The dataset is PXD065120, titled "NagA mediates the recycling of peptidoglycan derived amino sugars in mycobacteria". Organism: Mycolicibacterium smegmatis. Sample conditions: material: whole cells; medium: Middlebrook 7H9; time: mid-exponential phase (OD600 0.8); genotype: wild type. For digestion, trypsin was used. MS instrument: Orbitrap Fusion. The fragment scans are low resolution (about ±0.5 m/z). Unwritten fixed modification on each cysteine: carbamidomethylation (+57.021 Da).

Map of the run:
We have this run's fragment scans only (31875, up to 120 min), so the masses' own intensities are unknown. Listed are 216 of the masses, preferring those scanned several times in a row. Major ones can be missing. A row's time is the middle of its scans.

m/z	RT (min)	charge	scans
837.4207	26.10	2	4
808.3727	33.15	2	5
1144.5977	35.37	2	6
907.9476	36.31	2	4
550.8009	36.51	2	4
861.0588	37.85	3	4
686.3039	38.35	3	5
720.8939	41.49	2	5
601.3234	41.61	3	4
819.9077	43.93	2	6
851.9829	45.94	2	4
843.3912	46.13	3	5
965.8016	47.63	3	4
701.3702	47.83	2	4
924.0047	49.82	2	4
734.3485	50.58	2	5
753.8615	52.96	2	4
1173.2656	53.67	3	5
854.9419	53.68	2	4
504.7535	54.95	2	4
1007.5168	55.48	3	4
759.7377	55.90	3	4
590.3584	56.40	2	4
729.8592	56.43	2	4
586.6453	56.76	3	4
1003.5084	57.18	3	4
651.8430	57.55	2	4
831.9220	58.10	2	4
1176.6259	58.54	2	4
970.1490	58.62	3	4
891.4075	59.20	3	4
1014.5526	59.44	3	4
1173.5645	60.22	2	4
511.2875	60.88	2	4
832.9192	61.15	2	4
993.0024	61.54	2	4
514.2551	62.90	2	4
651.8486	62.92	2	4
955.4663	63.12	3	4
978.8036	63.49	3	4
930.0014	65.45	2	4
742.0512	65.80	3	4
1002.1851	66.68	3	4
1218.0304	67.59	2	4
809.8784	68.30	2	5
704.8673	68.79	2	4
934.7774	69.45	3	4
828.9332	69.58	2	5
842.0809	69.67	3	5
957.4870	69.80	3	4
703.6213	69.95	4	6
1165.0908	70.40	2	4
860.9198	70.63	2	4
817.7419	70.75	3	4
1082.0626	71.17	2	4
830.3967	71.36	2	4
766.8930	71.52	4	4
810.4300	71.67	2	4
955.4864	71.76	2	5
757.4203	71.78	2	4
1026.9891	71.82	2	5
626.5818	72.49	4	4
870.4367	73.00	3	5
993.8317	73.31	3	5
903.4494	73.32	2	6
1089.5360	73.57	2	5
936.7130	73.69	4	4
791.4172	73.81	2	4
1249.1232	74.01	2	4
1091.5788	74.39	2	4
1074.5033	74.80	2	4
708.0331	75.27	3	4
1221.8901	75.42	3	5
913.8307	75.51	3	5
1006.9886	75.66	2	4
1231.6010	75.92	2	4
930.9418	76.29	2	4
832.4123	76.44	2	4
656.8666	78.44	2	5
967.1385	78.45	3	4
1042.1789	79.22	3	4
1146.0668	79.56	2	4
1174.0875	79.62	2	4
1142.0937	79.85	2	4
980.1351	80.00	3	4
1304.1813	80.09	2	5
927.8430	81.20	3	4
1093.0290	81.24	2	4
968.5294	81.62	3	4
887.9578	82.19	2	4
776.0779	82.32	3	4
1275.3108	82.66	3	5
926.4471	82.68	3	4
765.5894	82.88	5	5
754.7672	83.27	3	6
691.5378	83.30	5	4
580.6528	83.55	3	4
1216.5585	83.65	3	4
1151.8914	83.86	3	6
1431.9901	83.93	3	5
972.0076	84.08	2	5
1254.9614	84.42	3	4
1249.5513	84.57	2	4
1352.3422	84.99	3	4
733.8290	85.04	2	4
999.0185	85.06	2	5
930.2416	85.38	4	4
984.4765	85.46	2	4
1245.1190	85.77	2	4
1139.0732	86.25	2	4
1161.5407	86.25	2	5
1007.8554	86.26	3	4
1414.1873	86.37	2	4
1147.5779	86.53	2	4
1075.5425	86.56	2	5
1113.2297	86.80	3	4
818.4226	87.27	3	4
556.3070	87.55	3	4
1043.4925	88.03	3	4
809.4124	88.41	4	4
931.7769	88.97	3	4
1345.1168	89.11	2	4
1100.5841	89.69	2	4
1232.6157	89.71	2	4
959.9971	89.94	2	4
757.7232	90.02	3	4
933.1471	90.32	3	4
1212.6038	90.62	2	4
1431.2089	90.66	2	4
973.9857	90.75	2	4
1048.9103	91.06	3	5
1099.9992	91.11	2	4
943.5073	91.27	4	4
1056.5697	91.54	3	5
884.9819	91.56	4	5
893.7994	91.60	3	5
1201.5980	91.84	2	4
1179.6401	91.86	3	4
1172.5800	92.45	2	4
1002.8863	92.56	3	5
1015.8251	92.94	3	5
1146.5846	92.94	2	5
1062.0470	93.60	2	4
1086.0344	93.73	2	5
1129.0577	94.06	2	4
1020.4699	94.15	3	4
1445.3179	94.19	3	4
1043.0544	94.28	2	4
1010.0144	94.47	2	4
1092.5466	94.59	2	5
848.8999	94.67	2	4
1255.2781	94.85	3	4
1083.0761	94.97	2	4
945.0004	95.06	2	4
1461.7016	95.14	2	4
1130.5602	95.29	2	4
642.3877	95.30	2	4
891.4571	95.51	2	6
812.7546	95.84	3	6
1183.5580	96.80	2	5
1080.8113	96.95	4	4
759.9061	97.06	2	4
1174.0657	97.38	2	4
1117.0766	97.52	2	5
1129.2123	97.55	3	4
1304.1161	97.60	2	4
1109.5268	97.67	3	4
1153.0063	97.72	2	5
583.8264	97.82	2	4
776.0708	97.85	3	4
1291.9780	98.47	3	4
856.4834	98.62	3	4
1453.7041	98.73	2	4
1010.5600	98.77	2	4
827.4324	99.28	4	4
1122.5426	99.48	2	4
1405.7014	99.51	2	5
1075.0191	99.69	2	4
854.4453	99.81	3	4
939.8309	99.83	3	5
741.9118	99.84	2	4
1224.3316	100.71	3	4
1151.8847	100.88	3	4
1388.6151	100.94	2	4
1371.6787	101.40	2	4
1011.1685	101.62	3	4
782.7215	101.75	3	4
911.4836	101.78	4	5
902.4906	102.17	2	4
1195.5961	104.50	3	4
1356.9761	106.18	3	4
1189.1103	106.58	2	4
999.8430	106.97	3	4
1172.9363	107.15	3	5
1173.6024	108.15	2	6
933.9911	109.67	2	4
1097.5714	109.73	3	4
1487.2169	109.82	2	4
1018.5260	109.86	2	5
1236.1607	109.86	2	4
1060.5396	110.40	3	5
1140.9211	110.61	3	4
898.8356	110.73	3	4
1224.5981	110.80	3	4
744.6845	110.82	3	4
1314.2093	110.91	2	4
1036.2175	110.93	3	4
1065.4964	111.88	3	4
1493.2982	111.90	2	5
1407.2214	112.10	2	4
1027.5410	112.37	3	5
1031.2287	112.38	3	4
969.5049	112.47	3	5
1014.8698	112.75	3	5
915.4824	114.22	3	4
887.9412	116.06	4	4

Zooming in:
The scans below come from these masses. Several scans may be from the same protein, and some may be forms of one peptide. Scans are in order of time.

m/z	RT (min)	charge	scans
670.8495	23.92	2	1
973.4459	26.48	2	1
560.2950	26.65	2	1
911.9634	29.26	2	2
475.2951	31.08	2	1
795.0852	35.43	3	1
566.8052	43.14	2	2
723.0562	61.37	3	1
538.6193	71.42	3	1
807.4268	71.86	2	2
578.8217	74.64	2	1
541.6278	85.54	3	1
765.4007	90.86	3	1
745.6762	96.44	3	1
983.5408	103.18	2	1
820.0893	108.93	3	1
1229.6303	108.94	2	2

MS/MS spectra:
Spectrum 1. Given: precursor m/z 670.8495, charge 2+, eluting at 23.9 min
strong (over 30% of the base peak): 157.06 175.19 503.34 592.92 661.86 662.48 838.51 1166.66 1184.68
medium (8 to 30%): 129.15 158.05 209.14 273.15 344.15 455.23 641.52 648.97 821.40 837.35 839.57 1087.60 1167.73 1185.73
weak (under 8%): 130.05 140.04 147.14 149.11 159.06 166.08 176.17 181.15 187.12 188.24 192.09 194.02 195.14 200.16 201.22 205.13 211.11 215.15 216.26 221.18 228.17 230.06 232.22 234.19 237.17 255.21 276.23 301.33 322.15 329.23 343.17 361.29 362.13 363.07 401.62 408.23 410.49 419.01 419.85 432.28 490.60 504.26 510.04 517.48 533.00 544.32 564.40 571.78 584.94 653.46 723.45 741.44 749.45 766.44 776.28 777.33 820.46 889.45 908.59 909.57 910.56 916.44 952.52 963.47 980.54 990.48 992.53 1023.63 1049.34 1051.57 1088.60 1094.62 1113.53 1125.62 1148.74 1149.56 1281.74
Assignment: RPPTLTGDAAADR
Confidence: firm
Source protein: NAD-specific glutamate dehydrogenase (gdh, A0R1C2)
Fragment assignments:
175.19: y1+
361.29: y3+
432.28: y4+
503.34: y5+
889.45: y9+
990.48: y10+
1087.60: y11+
1184.68: y12+
592.92: y12++
723.45: b7+
838.51: b8+
909.57: b9+
455.23: b9++
980.54: b10+
1051.57: b11+
1166.66: b12+
157.06: y1-H2O+
273.15: y2-NH3+
344.15: y3-NH3+
237.17: b2-NH3+
820.46: b8-H2O+
821.40: b8-NH3+
963.47: b10-NH3+
1149.56: b12-NH3+
129.15: a1+
1023.63: a11+
661.86: prec-H2O++
504.26: y5+ isotope
839.57: b8+ isotope
910.56: b9+ isotope
1088.60: y11+ isotope
1167.73: b12+ isotope
1185.73: y12+ isotope

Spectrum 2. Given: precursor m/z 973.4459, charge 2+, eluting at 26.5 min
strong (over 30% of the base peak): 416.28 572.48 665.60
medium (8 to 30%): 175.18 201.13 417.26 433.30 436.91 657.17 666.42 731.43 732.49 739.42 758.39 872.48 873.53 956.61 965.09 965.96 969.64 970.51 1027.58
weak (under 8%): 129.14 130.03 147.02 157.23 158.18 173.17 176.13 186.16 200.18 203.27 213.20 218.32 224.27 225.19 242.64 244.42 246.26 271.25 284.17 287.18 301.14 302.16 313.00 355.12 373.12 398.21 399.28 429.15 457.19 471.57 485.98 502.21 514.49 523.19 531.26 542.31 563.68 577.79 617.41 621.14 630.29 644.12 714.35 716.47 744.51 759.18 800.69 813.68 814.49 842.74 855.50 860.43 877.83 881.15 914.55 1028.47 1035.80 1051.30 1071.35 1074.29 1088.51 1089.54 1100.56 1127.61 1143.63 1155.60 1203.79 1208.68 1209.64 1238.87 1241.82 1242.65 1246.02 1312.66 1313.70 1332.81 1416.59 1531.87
Assignment: AETEADADVGDRANDQIR
Confidence: firm
Source protein: NAD-specific glutamate dehydrogenase (gdh, A0R1C2)
Fragment assignments:
175.18: y1+
416.28: y3+
531.26: y4+
716.47: y6+
872.48: y7+
572.48: y10++
665.60: y12++
758.39: y14++
873.53: y16++
201.13: b2+
302.16: b3+
502.21: b5+
617.41: b6+
158.18: y1-NH3+
271.25: y2-NH3+
398.21: y3-H2O+
399.28: y3-NH3+
855.50: y7-NH3+
1027.58: y9-NH3+
1312.66: y12-NH3+
284.17: b3-H2O+
173.17: a2+
417.26: y3+ isotope
1028.47: y9-NH3+ isotope

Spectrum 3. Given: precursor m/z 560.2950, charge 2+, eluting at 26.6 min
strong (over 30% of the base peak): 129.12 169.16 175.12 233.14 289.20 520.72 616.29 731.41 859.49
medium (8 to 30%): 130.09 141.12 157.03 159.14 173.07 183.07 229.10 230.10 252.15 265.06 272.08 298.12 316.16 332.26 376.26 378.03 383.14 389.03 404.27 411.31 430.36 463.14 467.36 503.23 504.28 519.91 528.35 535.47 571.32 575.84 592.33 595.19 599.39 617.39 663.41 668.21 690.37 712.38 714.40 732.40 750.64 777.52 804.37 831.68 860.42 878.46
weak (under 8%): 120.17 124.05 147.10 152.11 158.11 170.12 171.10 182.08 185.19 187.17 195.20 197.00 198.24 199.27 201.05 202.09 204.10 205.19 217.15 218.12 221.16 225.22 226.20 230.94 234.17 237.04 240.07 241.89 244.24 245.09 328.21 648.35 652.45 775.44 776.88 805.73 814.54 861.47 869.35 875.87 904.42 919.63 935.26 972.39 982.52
Assignment: M(+15.99)IKDLVDNR
Confidence: firm
Source protein: NAD-specific glutamate dehydrogenase (gdh, A0R1C2)
Fragment assignments:
175.12: y1+
289.20: y2+
404.27: y3+
503.23: y4+
252.15: y4++
616.29: y5+
731.41: y6+
859.49: y7+
430.36: y7++
714.40: y6-NH3+
120.17: a1+
233.14: a2+
599.39: b5-H2O+ or y5-NH3+
732.40: y6+ isotope
860.42: y7+ isotope

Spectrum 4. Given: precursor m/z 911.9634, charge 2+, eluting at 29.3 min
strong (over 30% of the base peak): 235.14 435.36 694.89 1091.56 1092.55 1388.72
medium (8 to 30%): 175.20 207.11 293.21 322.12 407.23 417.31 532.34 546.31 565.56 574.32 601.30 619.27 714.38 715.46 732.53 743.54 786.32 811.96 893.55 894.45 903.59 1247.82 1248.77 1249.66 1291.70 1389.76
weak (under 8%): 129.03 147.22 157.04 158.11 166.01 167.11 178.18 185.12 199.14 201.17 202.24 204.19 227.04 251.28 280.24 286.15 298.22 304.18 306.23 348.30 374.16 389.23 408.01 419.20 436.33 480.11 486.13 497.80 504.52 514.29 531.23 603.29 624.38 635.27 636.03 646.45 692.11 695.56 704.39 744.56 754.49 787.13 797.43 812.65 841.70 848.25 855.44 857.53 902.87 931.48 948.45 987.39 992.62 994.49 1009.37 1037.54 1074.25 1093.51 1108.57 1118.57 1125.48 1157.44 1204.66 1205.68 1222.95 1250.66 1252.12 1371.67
Assignment: ISPHPSIPHAPDAEAQR
Confidence: firm
Source protein: NAD-specific glutamate dehydrogenase (gdh, A0R1C2)
Fragment assignments:
175.20: y1+
374.16: y3+
574.32: y5+
786.32: y7+
857.53: y8+
994.49: y9+
497.80: y9++
1091.56: y10+
546.31: y10++
1204.66: y11+
1291.70: y12+
646.45: y12++
1388.72: y13+
694.89: y13++
811.96: y15++
855.44: y16++
201.17: b2+
298.22: b3+
435.36: b4+
532.34: b5+
619.27: b6+
732.53: b7+
1037.54: b10+
1249.66: b12+
158.11: y1-NH3+
286.15: y2-NH3+
1371.67: y13-NH3+
280.24: b3-H2O+
417.31: b4-H2O+
514.29: b5-H2O+
601.30: b6-H2O+
714.38: b7-H2O+
948.45: b9-H2O+
407.23: a4+
704.39: a7+
436.33: b4+ isotope
787.13: y7+ isotope
1092.55: y10+ isotope
1205.68: y11+ isotope
1250.66: b12+ isotope
1389.76: y13+ isotope

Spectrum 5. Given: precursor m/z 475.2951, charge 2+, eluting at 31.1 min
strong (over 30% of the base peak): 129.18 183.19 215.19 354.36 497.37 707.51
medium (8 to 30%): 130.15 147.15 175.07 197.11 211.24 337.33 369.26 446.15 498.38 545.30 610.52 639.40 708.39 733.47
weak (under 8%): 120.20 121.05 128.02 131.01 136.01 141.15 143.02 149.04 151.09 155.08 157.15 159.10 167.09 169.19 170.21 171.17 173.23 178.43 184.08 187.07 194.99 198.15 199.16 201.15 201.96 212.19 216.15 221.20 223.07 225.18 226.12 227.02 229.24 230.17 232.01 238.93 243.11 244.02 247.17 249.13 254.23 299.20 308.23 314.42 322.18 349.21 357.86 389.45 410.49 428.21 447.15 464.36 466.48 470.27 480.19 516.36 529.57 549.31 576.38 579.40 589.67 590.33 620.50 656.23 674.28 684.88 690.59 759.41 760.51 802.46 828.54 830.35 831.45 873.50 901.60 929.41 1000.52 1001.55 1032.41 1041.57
Assignment: ELPLPRPK
Confidence: firm
Source protein: NAD-specific glutamate dehydrogenase (gdh, A0R1C2)
Fragment assignments:
147.15: y1+
497.37: y4+
610.52: y5+
707.51: y6+
354.36: y6++
243.11: b2+
129.18: y1-H2O+
225.18: b2-H2O+
322.18: b3-H2O+
215.19: a2+
498.38: y4+ isotope
708.39: y6+ isotope

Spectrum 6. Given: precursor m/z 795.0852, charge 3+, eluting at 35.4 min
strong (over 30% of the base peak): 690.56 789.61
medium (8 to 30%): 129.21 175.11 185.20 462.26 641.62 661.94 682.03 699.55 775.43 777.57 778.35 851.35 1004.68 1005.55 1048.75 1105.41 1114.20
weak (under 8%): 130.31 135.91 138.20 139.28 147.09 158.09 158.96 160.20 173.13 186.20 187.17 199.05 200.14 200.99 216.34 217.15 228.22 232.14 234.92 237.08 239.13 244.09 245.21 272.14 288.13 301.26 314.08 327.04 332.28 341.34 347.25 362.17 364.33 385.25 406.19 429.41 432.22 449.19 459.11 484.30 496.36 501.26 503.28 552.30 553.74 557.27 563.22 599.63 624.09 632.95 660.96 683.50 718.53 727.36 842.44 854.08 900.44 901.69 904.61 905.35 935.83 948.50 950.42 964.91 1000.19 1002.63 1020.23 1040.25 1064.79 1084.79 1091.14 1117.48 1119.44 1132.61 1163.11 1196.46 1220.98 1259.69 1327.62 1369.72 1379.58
Assignment: RVEEALAMAHRDPSHPGQLLR
Confidence: firm
Source protein: NAD-specific glutamate dehydrogenase (gdh, A0R1C2)
Fragment assignments:
175.11: y1+
288.13: y2+
683.50: y6+
1004.68: y9+
1000.19: y18++
1064.79: y19++
1114.20: y20++
900.44: b8+
632.95: b11++
1379.58: b12+
690.56: b12++
851.35: b15++
661.94: b18+++
1048.75: b19++
699.55: b19+++
239.13: b2-NH3+
496.36: b4-H2O+
228.22: a2+
1105.41: b20++ or y20-H2O++
1005.55: y9+ isotope

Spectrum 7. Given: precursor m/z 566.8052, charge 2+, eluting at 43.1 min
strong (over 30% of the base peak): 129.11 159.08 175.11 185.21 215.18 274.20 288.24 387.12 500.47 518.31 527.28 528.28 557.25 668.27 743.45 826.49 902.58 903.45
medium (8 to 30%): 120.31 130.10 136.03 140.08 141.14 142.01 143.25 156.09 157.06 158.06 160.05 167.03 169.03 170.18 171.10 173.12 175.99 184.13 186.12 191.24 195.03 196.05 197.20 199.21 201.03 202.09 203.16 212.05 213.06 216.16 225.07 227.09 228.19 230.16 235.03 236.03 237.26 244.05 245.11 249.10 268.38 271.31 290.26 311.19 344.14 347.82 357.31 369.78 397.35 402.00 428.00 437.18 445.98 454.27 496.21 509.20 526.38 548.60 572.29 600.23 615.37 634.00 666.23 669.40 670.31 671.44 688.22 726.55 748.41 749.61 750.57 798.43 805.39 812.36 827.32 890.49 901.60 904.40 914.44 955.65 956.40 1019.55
Assignment: LEM(+15.99)QDILVR
Confidence: firm
Source protein: NAD-specific glutamate dehydrogenase (gdh, A0R1C2)
Fragment assignments:
175.11: y1+
274.20: y2+
387.12: y3+
500.47: y4+
615.37: y5+
743.45: y6+
890.49: y7+
1019.55: y8+
518.31: b4+
158.06: y1-NH3+
225.07: b2-H2O+
215.18: a2+

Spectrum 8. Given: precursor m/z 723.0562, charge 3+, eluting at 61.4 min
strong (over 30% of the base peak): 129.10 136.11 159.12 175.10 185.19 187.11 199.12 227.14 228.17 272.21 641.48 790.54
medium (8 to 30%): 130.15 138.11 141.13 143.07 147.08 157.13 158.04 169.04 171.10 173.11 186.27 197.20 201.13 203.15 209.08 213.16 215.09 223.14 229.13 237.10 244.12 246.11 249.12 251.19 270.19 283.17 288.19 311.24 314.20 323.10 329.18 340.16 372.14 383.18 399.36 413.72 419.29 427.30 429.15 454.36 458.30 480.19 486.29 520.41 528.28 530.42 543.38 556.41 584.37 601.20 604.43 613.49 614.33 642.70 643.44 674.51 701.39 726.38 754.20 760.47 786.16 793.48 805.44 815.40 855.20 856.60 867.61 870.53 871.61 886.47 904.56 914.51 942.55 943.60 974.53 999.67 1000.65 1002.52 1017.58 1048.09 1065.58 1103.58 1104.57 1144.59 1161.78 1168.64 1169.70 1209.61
Assignment: RADAGIGLTSPELATLM(+15.99)AHVK
Confidence: firm
Source protein: NAD-specific glutamate dehydrogenase (gdh, A0R1C2)
Fragment assignments:
147.08: y1+
246.11: y2+
383.18: y3+
454.36: y4+
601.20: y5+
815.40: y7+
886.47: y8+
999.67: y9+
613.49: y11++
584.37: b6+
942.55: b10+
520.41: b11++
1168.64: b12+
129.10: a1+ or y1-H2O+
641.48: b13++ or b7+
943.60: b10+ isotope
1169.70: b12+ isotope

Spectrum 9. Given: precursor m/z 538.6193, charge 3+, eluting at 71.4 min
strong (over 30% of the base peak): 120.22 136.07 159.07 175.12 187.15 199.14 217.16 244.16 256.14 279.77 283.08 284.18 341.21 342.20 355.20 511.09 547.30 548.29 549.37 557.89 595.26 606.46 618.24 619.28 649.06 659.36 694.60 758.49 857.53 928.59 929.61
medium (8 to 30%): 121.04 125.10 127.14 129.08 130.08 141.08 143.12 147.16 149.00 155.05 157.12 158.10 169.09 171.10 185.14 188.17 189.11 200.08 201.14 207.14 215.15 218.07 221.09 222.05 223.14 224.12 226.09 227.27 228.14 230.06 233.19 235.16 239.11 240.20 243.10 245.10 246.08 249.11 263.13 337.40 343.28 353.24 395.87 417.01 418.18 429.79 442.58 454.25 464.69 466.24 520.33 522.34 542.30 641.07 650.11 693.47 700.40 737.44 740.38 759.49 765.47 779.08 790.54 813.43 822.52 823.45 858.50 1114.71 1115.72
Assignment: VSESPWAVVHFTVR
Confidence: firm
Source protein: NAD-specific glutamate dehydrogenase (gdh, A0R1C2)
Fragment assignments:
175.12: y1+
522.34: y4+
659.36: y5+
758.49: y6+
857.53: y7+
928.59: y8+
1114.71: y9+
557.89: y9++
606.46: y10++
187.15: b2+
157.12: y1-H2O+
169.09: b2-H2O+
120.22: imm. F
159.07: imm. W
759.49: y6+ isotope
858.50: y7+ isotope
929.61: y8+ isotope
1115.72: y9+ isotope

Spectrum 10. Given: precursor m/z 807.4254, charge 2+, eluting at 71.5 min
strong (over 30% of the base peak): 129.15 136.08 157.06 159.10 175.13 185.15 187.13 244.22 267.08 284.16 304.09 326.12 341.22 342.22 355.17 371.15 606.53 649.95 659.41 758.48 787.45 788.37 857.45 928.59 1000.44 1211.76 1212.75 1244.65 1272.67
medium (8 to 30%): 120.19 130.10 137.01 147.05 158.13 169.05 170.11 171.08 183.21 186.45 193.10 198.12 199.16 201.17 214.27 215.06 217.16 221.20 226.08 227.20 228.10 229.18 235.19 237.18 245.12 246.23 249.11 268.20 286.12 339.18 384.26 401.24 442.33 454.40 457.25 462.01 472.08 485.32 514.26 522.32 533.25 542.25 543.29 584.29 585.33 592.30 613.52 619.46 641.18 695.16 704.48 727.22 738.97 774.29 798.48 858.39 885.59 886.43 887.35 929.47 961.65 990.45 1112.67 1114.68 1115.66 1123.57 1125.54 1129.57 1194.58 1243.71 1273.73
Same neutral mass as scan 9, in a different charge state and at about the same time. Recurring here: that scan's y1+, y4+, y5+, y6+, y7+, y8+, y9+ and y10++.
Assignment: VSESPWAVVHFTVR
Confidence: firm
Source protein: NAD-specific glutamate dehydrogenase (gdh, A0R1C2)
Fragment assignments:
175.13: y1+
522.32: y4+
659.41: y5+
758.48: y6+
857.45: y7+
928.59: y8+
1114.68: y9+
1211.76: y10+
606.53: y10++
649.95: y11++
187.13: b2+
157.06: y1-H2O+
169.05: b2-H2O+
798.48: prec-H2O++
120.19: imm. F
159.10: imm. W
858.39: y7+ isotope
929.47: y8+ isotope
1115.66: y9+ isotope
1212.75: y10+ isotope

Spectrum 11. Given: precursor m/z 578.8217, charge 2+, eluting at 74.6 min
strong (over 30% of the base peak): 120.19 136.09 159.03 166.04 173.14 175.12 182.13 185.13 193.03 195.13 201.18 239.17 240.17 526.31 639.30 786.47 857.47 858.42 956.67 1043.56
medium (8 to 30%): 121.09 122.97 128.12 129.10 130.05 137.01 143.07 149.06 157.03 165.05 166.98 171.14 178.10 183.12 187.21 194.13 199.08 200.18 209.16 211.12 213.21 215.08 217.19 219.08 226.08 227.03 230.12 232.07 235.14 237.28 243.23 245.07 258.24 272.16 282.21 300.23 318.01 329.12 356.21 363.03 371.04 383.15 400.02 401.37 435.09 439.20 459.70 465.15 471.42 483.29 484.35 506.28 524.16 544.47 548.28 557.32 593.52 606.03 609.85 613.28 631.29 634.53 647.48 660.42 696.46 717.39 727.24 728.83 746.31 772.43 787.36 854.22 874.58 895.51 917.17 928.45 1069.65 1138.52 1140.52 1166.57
Assignment: LSVAFLSTYR
Confidence: firm
Source protein: NAD-specific glutamate dehydrogenase (gdh, A0R1C2)
Fragment assignments:
175.12: y1+
439.20: y3+
526.31: y4+
639.30: y5+
786.47: y6+
857.47: y7+
956.67: y8+
1043.56: y9+
201.18: b2+
300.23: b3+
282.21: b3-H2O+
173.14: a2+
272.16: a3+
120.19: imm. F
136.09: imm. Y
787.36: y6+ isotope
858.42: y7+ isotope

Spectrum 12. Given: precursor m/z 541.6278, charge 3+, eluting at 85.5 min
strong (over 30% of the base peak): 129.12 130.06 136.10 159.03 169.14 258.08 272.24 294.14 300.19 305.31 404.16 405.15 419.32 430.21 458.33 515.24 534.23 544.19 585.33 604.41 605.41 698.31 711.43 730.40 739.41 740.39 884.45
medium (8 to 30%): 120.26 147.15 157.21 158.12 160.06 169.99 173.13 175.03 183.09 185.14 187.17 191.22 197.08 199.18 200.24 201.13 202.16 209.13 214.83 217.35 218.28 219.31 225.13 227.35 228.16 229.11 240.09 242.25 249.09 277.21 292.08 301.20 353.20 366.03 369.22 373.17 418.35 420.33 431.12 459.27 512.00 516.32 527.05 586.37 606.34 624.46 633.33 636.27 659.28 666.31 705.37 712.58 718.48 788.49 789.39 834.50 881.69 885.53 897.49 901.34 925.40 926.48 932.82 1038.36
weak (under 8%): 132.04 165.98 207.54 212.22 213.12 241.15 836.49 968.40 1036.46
Assignment: RTDGLPVWIYQFK
Confidence: firm
Source protein: NAD-specific glutamate dehydrogenase (gdh, A0R1C2)
Fragment assignments:
147.15: y1+
294.14: y2+
585.33: y4+
698.31: y5+
884.45: y6+
258.08: b2+
373.17: b3+
187.17: b3++
430.21: b4+
272.24: b5++
739.41: b7+
925.40: b8+
404.16: y3-H2O+
240.09: b2-H2O+
129.12: a1+ or y1-H2O+
136.10: imm. Y
159.03: imm. W
586.37: y4+ isotope
740.39: b7+ isotope
885.53: y6+ isotope

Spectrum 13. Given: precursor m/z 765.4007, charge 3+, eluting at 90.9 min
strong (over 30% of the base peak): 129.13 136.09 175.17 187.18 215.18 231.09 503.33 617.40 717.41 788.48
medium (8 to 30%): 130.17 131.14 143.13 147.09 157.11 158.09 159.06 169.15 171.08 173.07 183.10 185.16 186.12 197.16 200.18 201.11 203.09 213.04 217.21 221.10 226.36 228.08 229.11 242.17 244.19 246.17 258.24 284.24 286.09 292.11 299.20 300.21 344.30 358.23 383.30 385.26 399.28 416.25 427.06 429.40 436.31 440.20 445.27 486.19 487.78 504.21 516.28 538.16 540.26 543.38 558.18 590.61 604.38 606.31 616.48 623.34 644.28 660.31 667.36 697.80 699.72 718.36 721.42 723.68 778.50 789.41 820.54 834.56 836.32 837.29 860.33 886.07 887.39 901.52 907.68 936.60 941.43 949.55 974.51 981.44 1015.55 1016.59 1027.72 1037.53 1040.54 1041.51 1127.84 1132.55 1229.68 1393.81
Assignment: TLTEIYKDGEQDLATLSVAAR
Confidence: firm
Source protein: NAD-specific glutamate dehydrogenase (gdh, A0R1C2)
Fragment assignments:
175.17: y1+
246.17: y2+
416.25: y4+
503.33: y5+
616.48: y6+
717.41: y7+
788.48: y8+
901.52: y9+
1016.59: y10+
723.68: y14++
617.40: y17+++
1040.54: y19++
215.18: b2+
445.27: b4+
721.42: b6+
157.11: y1-H2O+
158.09: y1-NH3+
300.21: y3-NH3+
399.28: y4-NH3+
197.16: b2-H2O+
1132.55: b10-H2O+
187.18: a2+
136.09: imm. Y
504.21: y5+ isotope
718.36: y7+ isotope

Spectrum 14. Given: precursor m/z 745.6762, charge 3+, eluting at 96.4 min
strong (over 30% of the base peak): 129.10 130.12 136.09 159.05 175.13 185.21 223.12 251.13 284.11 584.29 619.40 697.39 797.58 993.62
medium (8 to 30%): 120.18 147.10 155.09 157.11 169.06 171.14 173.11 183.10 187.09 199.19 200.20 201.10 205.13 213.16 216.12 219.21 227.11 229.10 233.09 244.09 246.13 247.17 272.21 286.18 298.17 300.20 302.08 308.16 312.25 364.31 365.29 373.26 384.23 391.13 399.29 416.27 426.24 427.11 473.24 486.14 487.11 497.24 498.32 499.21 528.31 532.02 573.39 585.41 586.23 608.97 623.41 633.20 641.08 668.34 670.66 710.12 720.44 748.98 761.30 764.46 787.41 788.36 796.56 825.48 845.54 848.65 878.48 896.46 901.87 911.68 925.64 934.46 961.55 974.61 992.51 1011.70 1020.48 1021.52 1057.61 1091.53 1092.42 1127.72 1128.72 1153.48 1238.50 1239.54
Assignment: SYGFWLGDAFASGGSIGYDHK
Confidence: firm
Source protein: NAD-specific glutamate dehydrogenase (gdh, A0R1C2)
Fragment assignments:
147.10: y1+
284.11: y2+
399.29: y3+
619.40: y5+
1020.48: y10+
1091.53: y11+
1238.50: y12+
251.13: b2+
308.16: b3+
129.10: y1-H2O+
130.12: y1-NH3+
233.09: b2-H2O+
223.12: a2+
120.18: imm. F
136.09: imm. Y
159.05: imm. W
1021.52: y10+ isotope
1092.42: y11+ isotope
1239.54: y12+ isotope

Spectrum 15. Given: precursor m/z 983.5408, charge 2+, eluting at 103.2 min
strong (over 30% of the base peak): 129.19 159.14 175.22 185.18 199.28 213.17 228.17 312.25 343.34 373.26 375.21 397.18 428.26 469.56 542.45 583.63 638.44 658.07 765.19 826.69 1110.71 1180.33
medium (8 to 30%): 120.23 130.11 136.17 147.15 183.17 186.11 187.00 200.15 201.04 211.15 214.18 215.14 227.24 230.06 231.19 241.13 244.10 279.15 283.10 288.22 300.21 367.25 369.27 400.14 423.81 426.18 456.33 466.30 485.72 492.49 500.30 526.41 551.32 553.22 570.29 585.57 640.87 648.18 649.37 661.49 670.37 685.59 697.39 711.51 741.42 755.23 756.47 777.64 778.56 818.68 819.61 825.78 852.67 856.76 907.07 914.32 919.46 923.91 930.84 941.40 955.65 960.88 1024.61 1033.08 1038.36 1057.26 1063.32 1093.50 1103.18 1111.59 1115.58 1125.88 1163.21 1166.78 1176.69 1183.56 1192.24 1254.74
Assignment: TALGLDADVEELTPPALIK
Confidence: good
Source protein: NAD-specific glutamate dehydrogenase (gdh, A0R1C2)
Fragment assignments:
147.15: y1+
373.26: y3+
638.44: y6+
852.67: y8+
1110.71: y10+
343.34: b4+
456.33: b5+
129.19: y1-H2O+
553.22: b6-H2O+
1111.59: y10+ isotope

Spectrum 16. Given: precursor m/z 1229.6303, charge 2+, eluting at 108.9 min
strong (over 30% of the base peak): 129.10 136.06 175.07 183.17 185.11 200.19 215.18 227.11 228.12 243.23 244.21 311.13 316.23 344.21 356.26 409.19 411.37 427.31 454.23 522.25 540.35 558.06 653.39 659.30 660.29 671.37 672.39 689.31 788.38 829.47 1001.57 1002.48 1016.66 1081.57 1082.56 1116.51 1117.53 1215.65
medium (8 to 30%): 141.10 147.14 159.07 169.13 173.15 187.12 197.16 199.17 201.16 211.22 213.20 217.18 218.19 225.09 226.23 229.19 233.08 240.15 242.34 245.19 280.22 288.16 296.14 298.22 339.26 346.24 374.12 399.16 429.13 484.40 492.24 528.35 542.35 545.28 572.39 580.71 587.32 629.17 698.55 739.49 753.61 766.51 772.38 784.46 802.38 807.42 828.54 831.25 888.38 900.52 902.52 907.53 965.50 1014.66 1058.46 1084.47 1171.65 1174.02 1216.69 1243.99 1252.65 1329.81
Assignment: EIITTMLVNDLVDTAGISYAYR
Confidence: firm
Source protein: NAD-specific glutamate dehydrogenase (gdh, A0R1C2)
Fragment assignments:
175.07: y1+
409.19: y3+
572.39: y4+
659.30: y5+
772.38: y6+
829.47: y7+
900.52: y8+
1001.57: y9+
1116.51: y10+
1215.65: y11+
243.23: b2+
356.26: b3+
689.31: b6+
802.38: b7+
225.09: b2-H2O+
540.35: b5-H2O+
671.37: b6-H2O+
784.46: b7-H2O+
215.18: a2+
136.06: imm. Y
660.29: y5+ isotope
1117.53: y10+ isotope
1216.69: y11+ isotope

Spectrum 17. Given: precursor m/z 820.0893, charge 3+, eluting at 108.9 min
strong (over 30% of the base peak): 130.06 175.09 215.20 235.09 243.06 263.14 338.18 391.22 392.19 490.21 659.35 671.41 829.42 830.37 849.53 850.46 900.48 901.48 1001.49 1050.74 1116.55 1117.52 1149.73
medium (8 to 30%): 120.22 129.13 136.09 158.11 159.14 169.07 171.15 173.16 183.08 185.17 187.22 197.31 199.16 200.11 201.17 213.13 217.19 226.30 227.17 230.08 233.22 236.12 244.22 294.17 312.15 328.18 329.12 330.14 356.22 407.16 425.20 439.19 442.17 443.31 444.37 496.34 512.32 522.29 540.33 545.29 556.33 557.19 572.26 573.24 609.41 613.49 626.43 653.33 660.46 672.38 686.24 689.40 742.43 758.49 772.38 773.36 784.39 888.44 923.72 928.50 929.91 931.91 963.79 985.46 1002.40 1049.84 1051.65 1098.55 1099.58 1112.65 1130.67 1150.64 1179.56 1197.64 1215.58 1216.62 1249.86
The same neutral mass as scan 16, at another charge and at about the same time. The peaks in common include that scan's y4+, y5+, y6+, y7+, y8+, y9+, y10+ and y11+.
Assignment: EIITTMLVNDLVDTAGISYAYR
Confidence: firm
Source protein: NAD-specific glutamate dehydrogenase (gdh, A0R1C2)
Fragment assignments:
175.09: y1+
338.18: y2+
572.26: y4+
659.35: y5+
772.38: y6+
829.42: y7+
900.48: y8+
1001.49: y9+
1116.55: y10+
1215.58: y11+
243.06: b2+
356.22: b3+
689.40: b6+
1130.67: b10+
158.11: y1-NH3+
391.22: y3-H2O+
1098.55: y10-H2O+
540.33: b5-H2O+
784.39: b7-H2O+
613.49: b11-H2O++
215.20: a2+
328.18: a3+
136.09: imm. Y
660.46: y5+ isotope
830.37: y7+ isotope
1002.40: y9+ isotope
1099.58: y10-H2O+ isotope
1117.52: y10+ isotope

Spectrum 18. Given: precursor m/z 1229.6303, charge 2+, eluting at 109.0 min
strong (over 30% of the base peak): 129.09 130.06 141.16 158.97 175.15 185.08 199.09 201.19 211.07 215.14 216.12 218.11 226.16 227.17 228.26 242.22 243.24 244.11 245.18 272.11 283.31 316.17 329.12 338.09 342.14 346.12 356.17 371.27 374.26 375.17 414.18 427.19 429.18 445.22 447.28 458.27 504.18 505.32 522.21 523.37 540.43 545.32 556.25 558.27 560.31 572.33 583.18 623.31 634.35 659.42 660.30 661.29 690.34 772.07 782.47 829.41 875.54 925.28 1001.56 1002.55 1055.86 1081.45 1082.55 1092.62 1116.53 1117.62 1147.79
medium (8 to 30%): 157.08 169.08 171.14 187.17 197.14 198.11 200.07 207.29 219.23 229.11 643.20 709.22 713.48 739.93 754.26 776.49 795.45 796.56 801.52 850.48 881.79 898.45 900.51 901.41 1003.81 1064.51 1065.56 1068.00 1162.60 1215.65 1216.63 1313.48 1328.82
Same precursor as scan 16 and at about the same time. Recurring here: scan 16's y1+, y4+, y5+, y7+, y8+, y9+, y10+ and y11+.
Assignment: EIITTMLVNDLVDTAGISYAYR
Confidence: firm
Source protein: NAD-specific glutamate dehydrogenase (gdh, A0R1C2)
Fragment assignments:
175.15: y1+
338.09: y2+
572.33: y4+
659.42: y5+
829.41: y7+
900.51: y8+
1001.56: y9+
1116.53: y10+
1215.65: y11+
1328.82: y12+
243.24: b2+
356.17: b3+
558.27: b5+
901.41: b8+
157.08: y1-H2O+
713.48: y13-H2O++
215.14: a2+
1216.63: y11+ isotope

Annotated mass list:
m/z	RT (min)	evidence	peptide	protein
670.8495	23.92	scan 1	RPPTLTGDAAADR	gdh
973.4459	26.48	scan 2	AETEADADVGDRANDQIR	gdh
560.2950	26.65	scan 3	M(+15.99)IKDLVDNR	gdh
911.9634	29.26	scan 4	ISPHPSIPHAPDAEAQR	gdh
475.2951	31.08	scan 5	ELPLPRPK	gdh
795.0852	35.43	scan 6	RVEEALAMAHRDPSHPGQLLR	gdh
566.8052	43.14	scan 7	LEM(+15.99)QDILVR	gdh
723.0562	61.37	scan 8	RADAGIGLTSPELATLM(+15.99)AHVK	gdh
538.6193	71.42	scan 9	VSESPWAVVHFTVR	gdh
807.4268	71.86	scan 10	VSESPWAVVHFTVR	gdh
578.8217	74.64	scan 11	LSVAFLSTYR	gdh
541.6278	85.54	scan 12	RTDGLPVWIYQFK	gdh
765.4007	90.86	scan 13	TLTEIYKDGEQDLATLSVAAR	gdh
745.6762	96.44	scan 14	SYGFWLGDAFASGGSIGYDHK	gdh
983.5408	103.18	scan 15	TALGLDADVEELTPPALIK	gdh
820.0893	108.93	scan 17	EIITTMLVNDLVDTAGISYAYR	gdh
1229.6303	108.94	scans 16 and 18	EIITTMLVNDLVDTAGISYAYR	gdh

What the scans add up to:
- Scans 1, 2, 3, 4, 5, 6, 7, 8, 9, 10, 11, 12, 13, 14, 15, 16, 17 and 18: 15 peptides of NAD-specific glutamate dehydrogenase (gdh, A0R1C2). These scans cover residues 5-14, 313-333, 398-406, 419-432, 566-595, 751-758, 823-835, 904-924, 1043-1061, 1082-1099, 1214-1222, 1240-1260, 1306-1327 and 1559-1579 of its 1594 residues.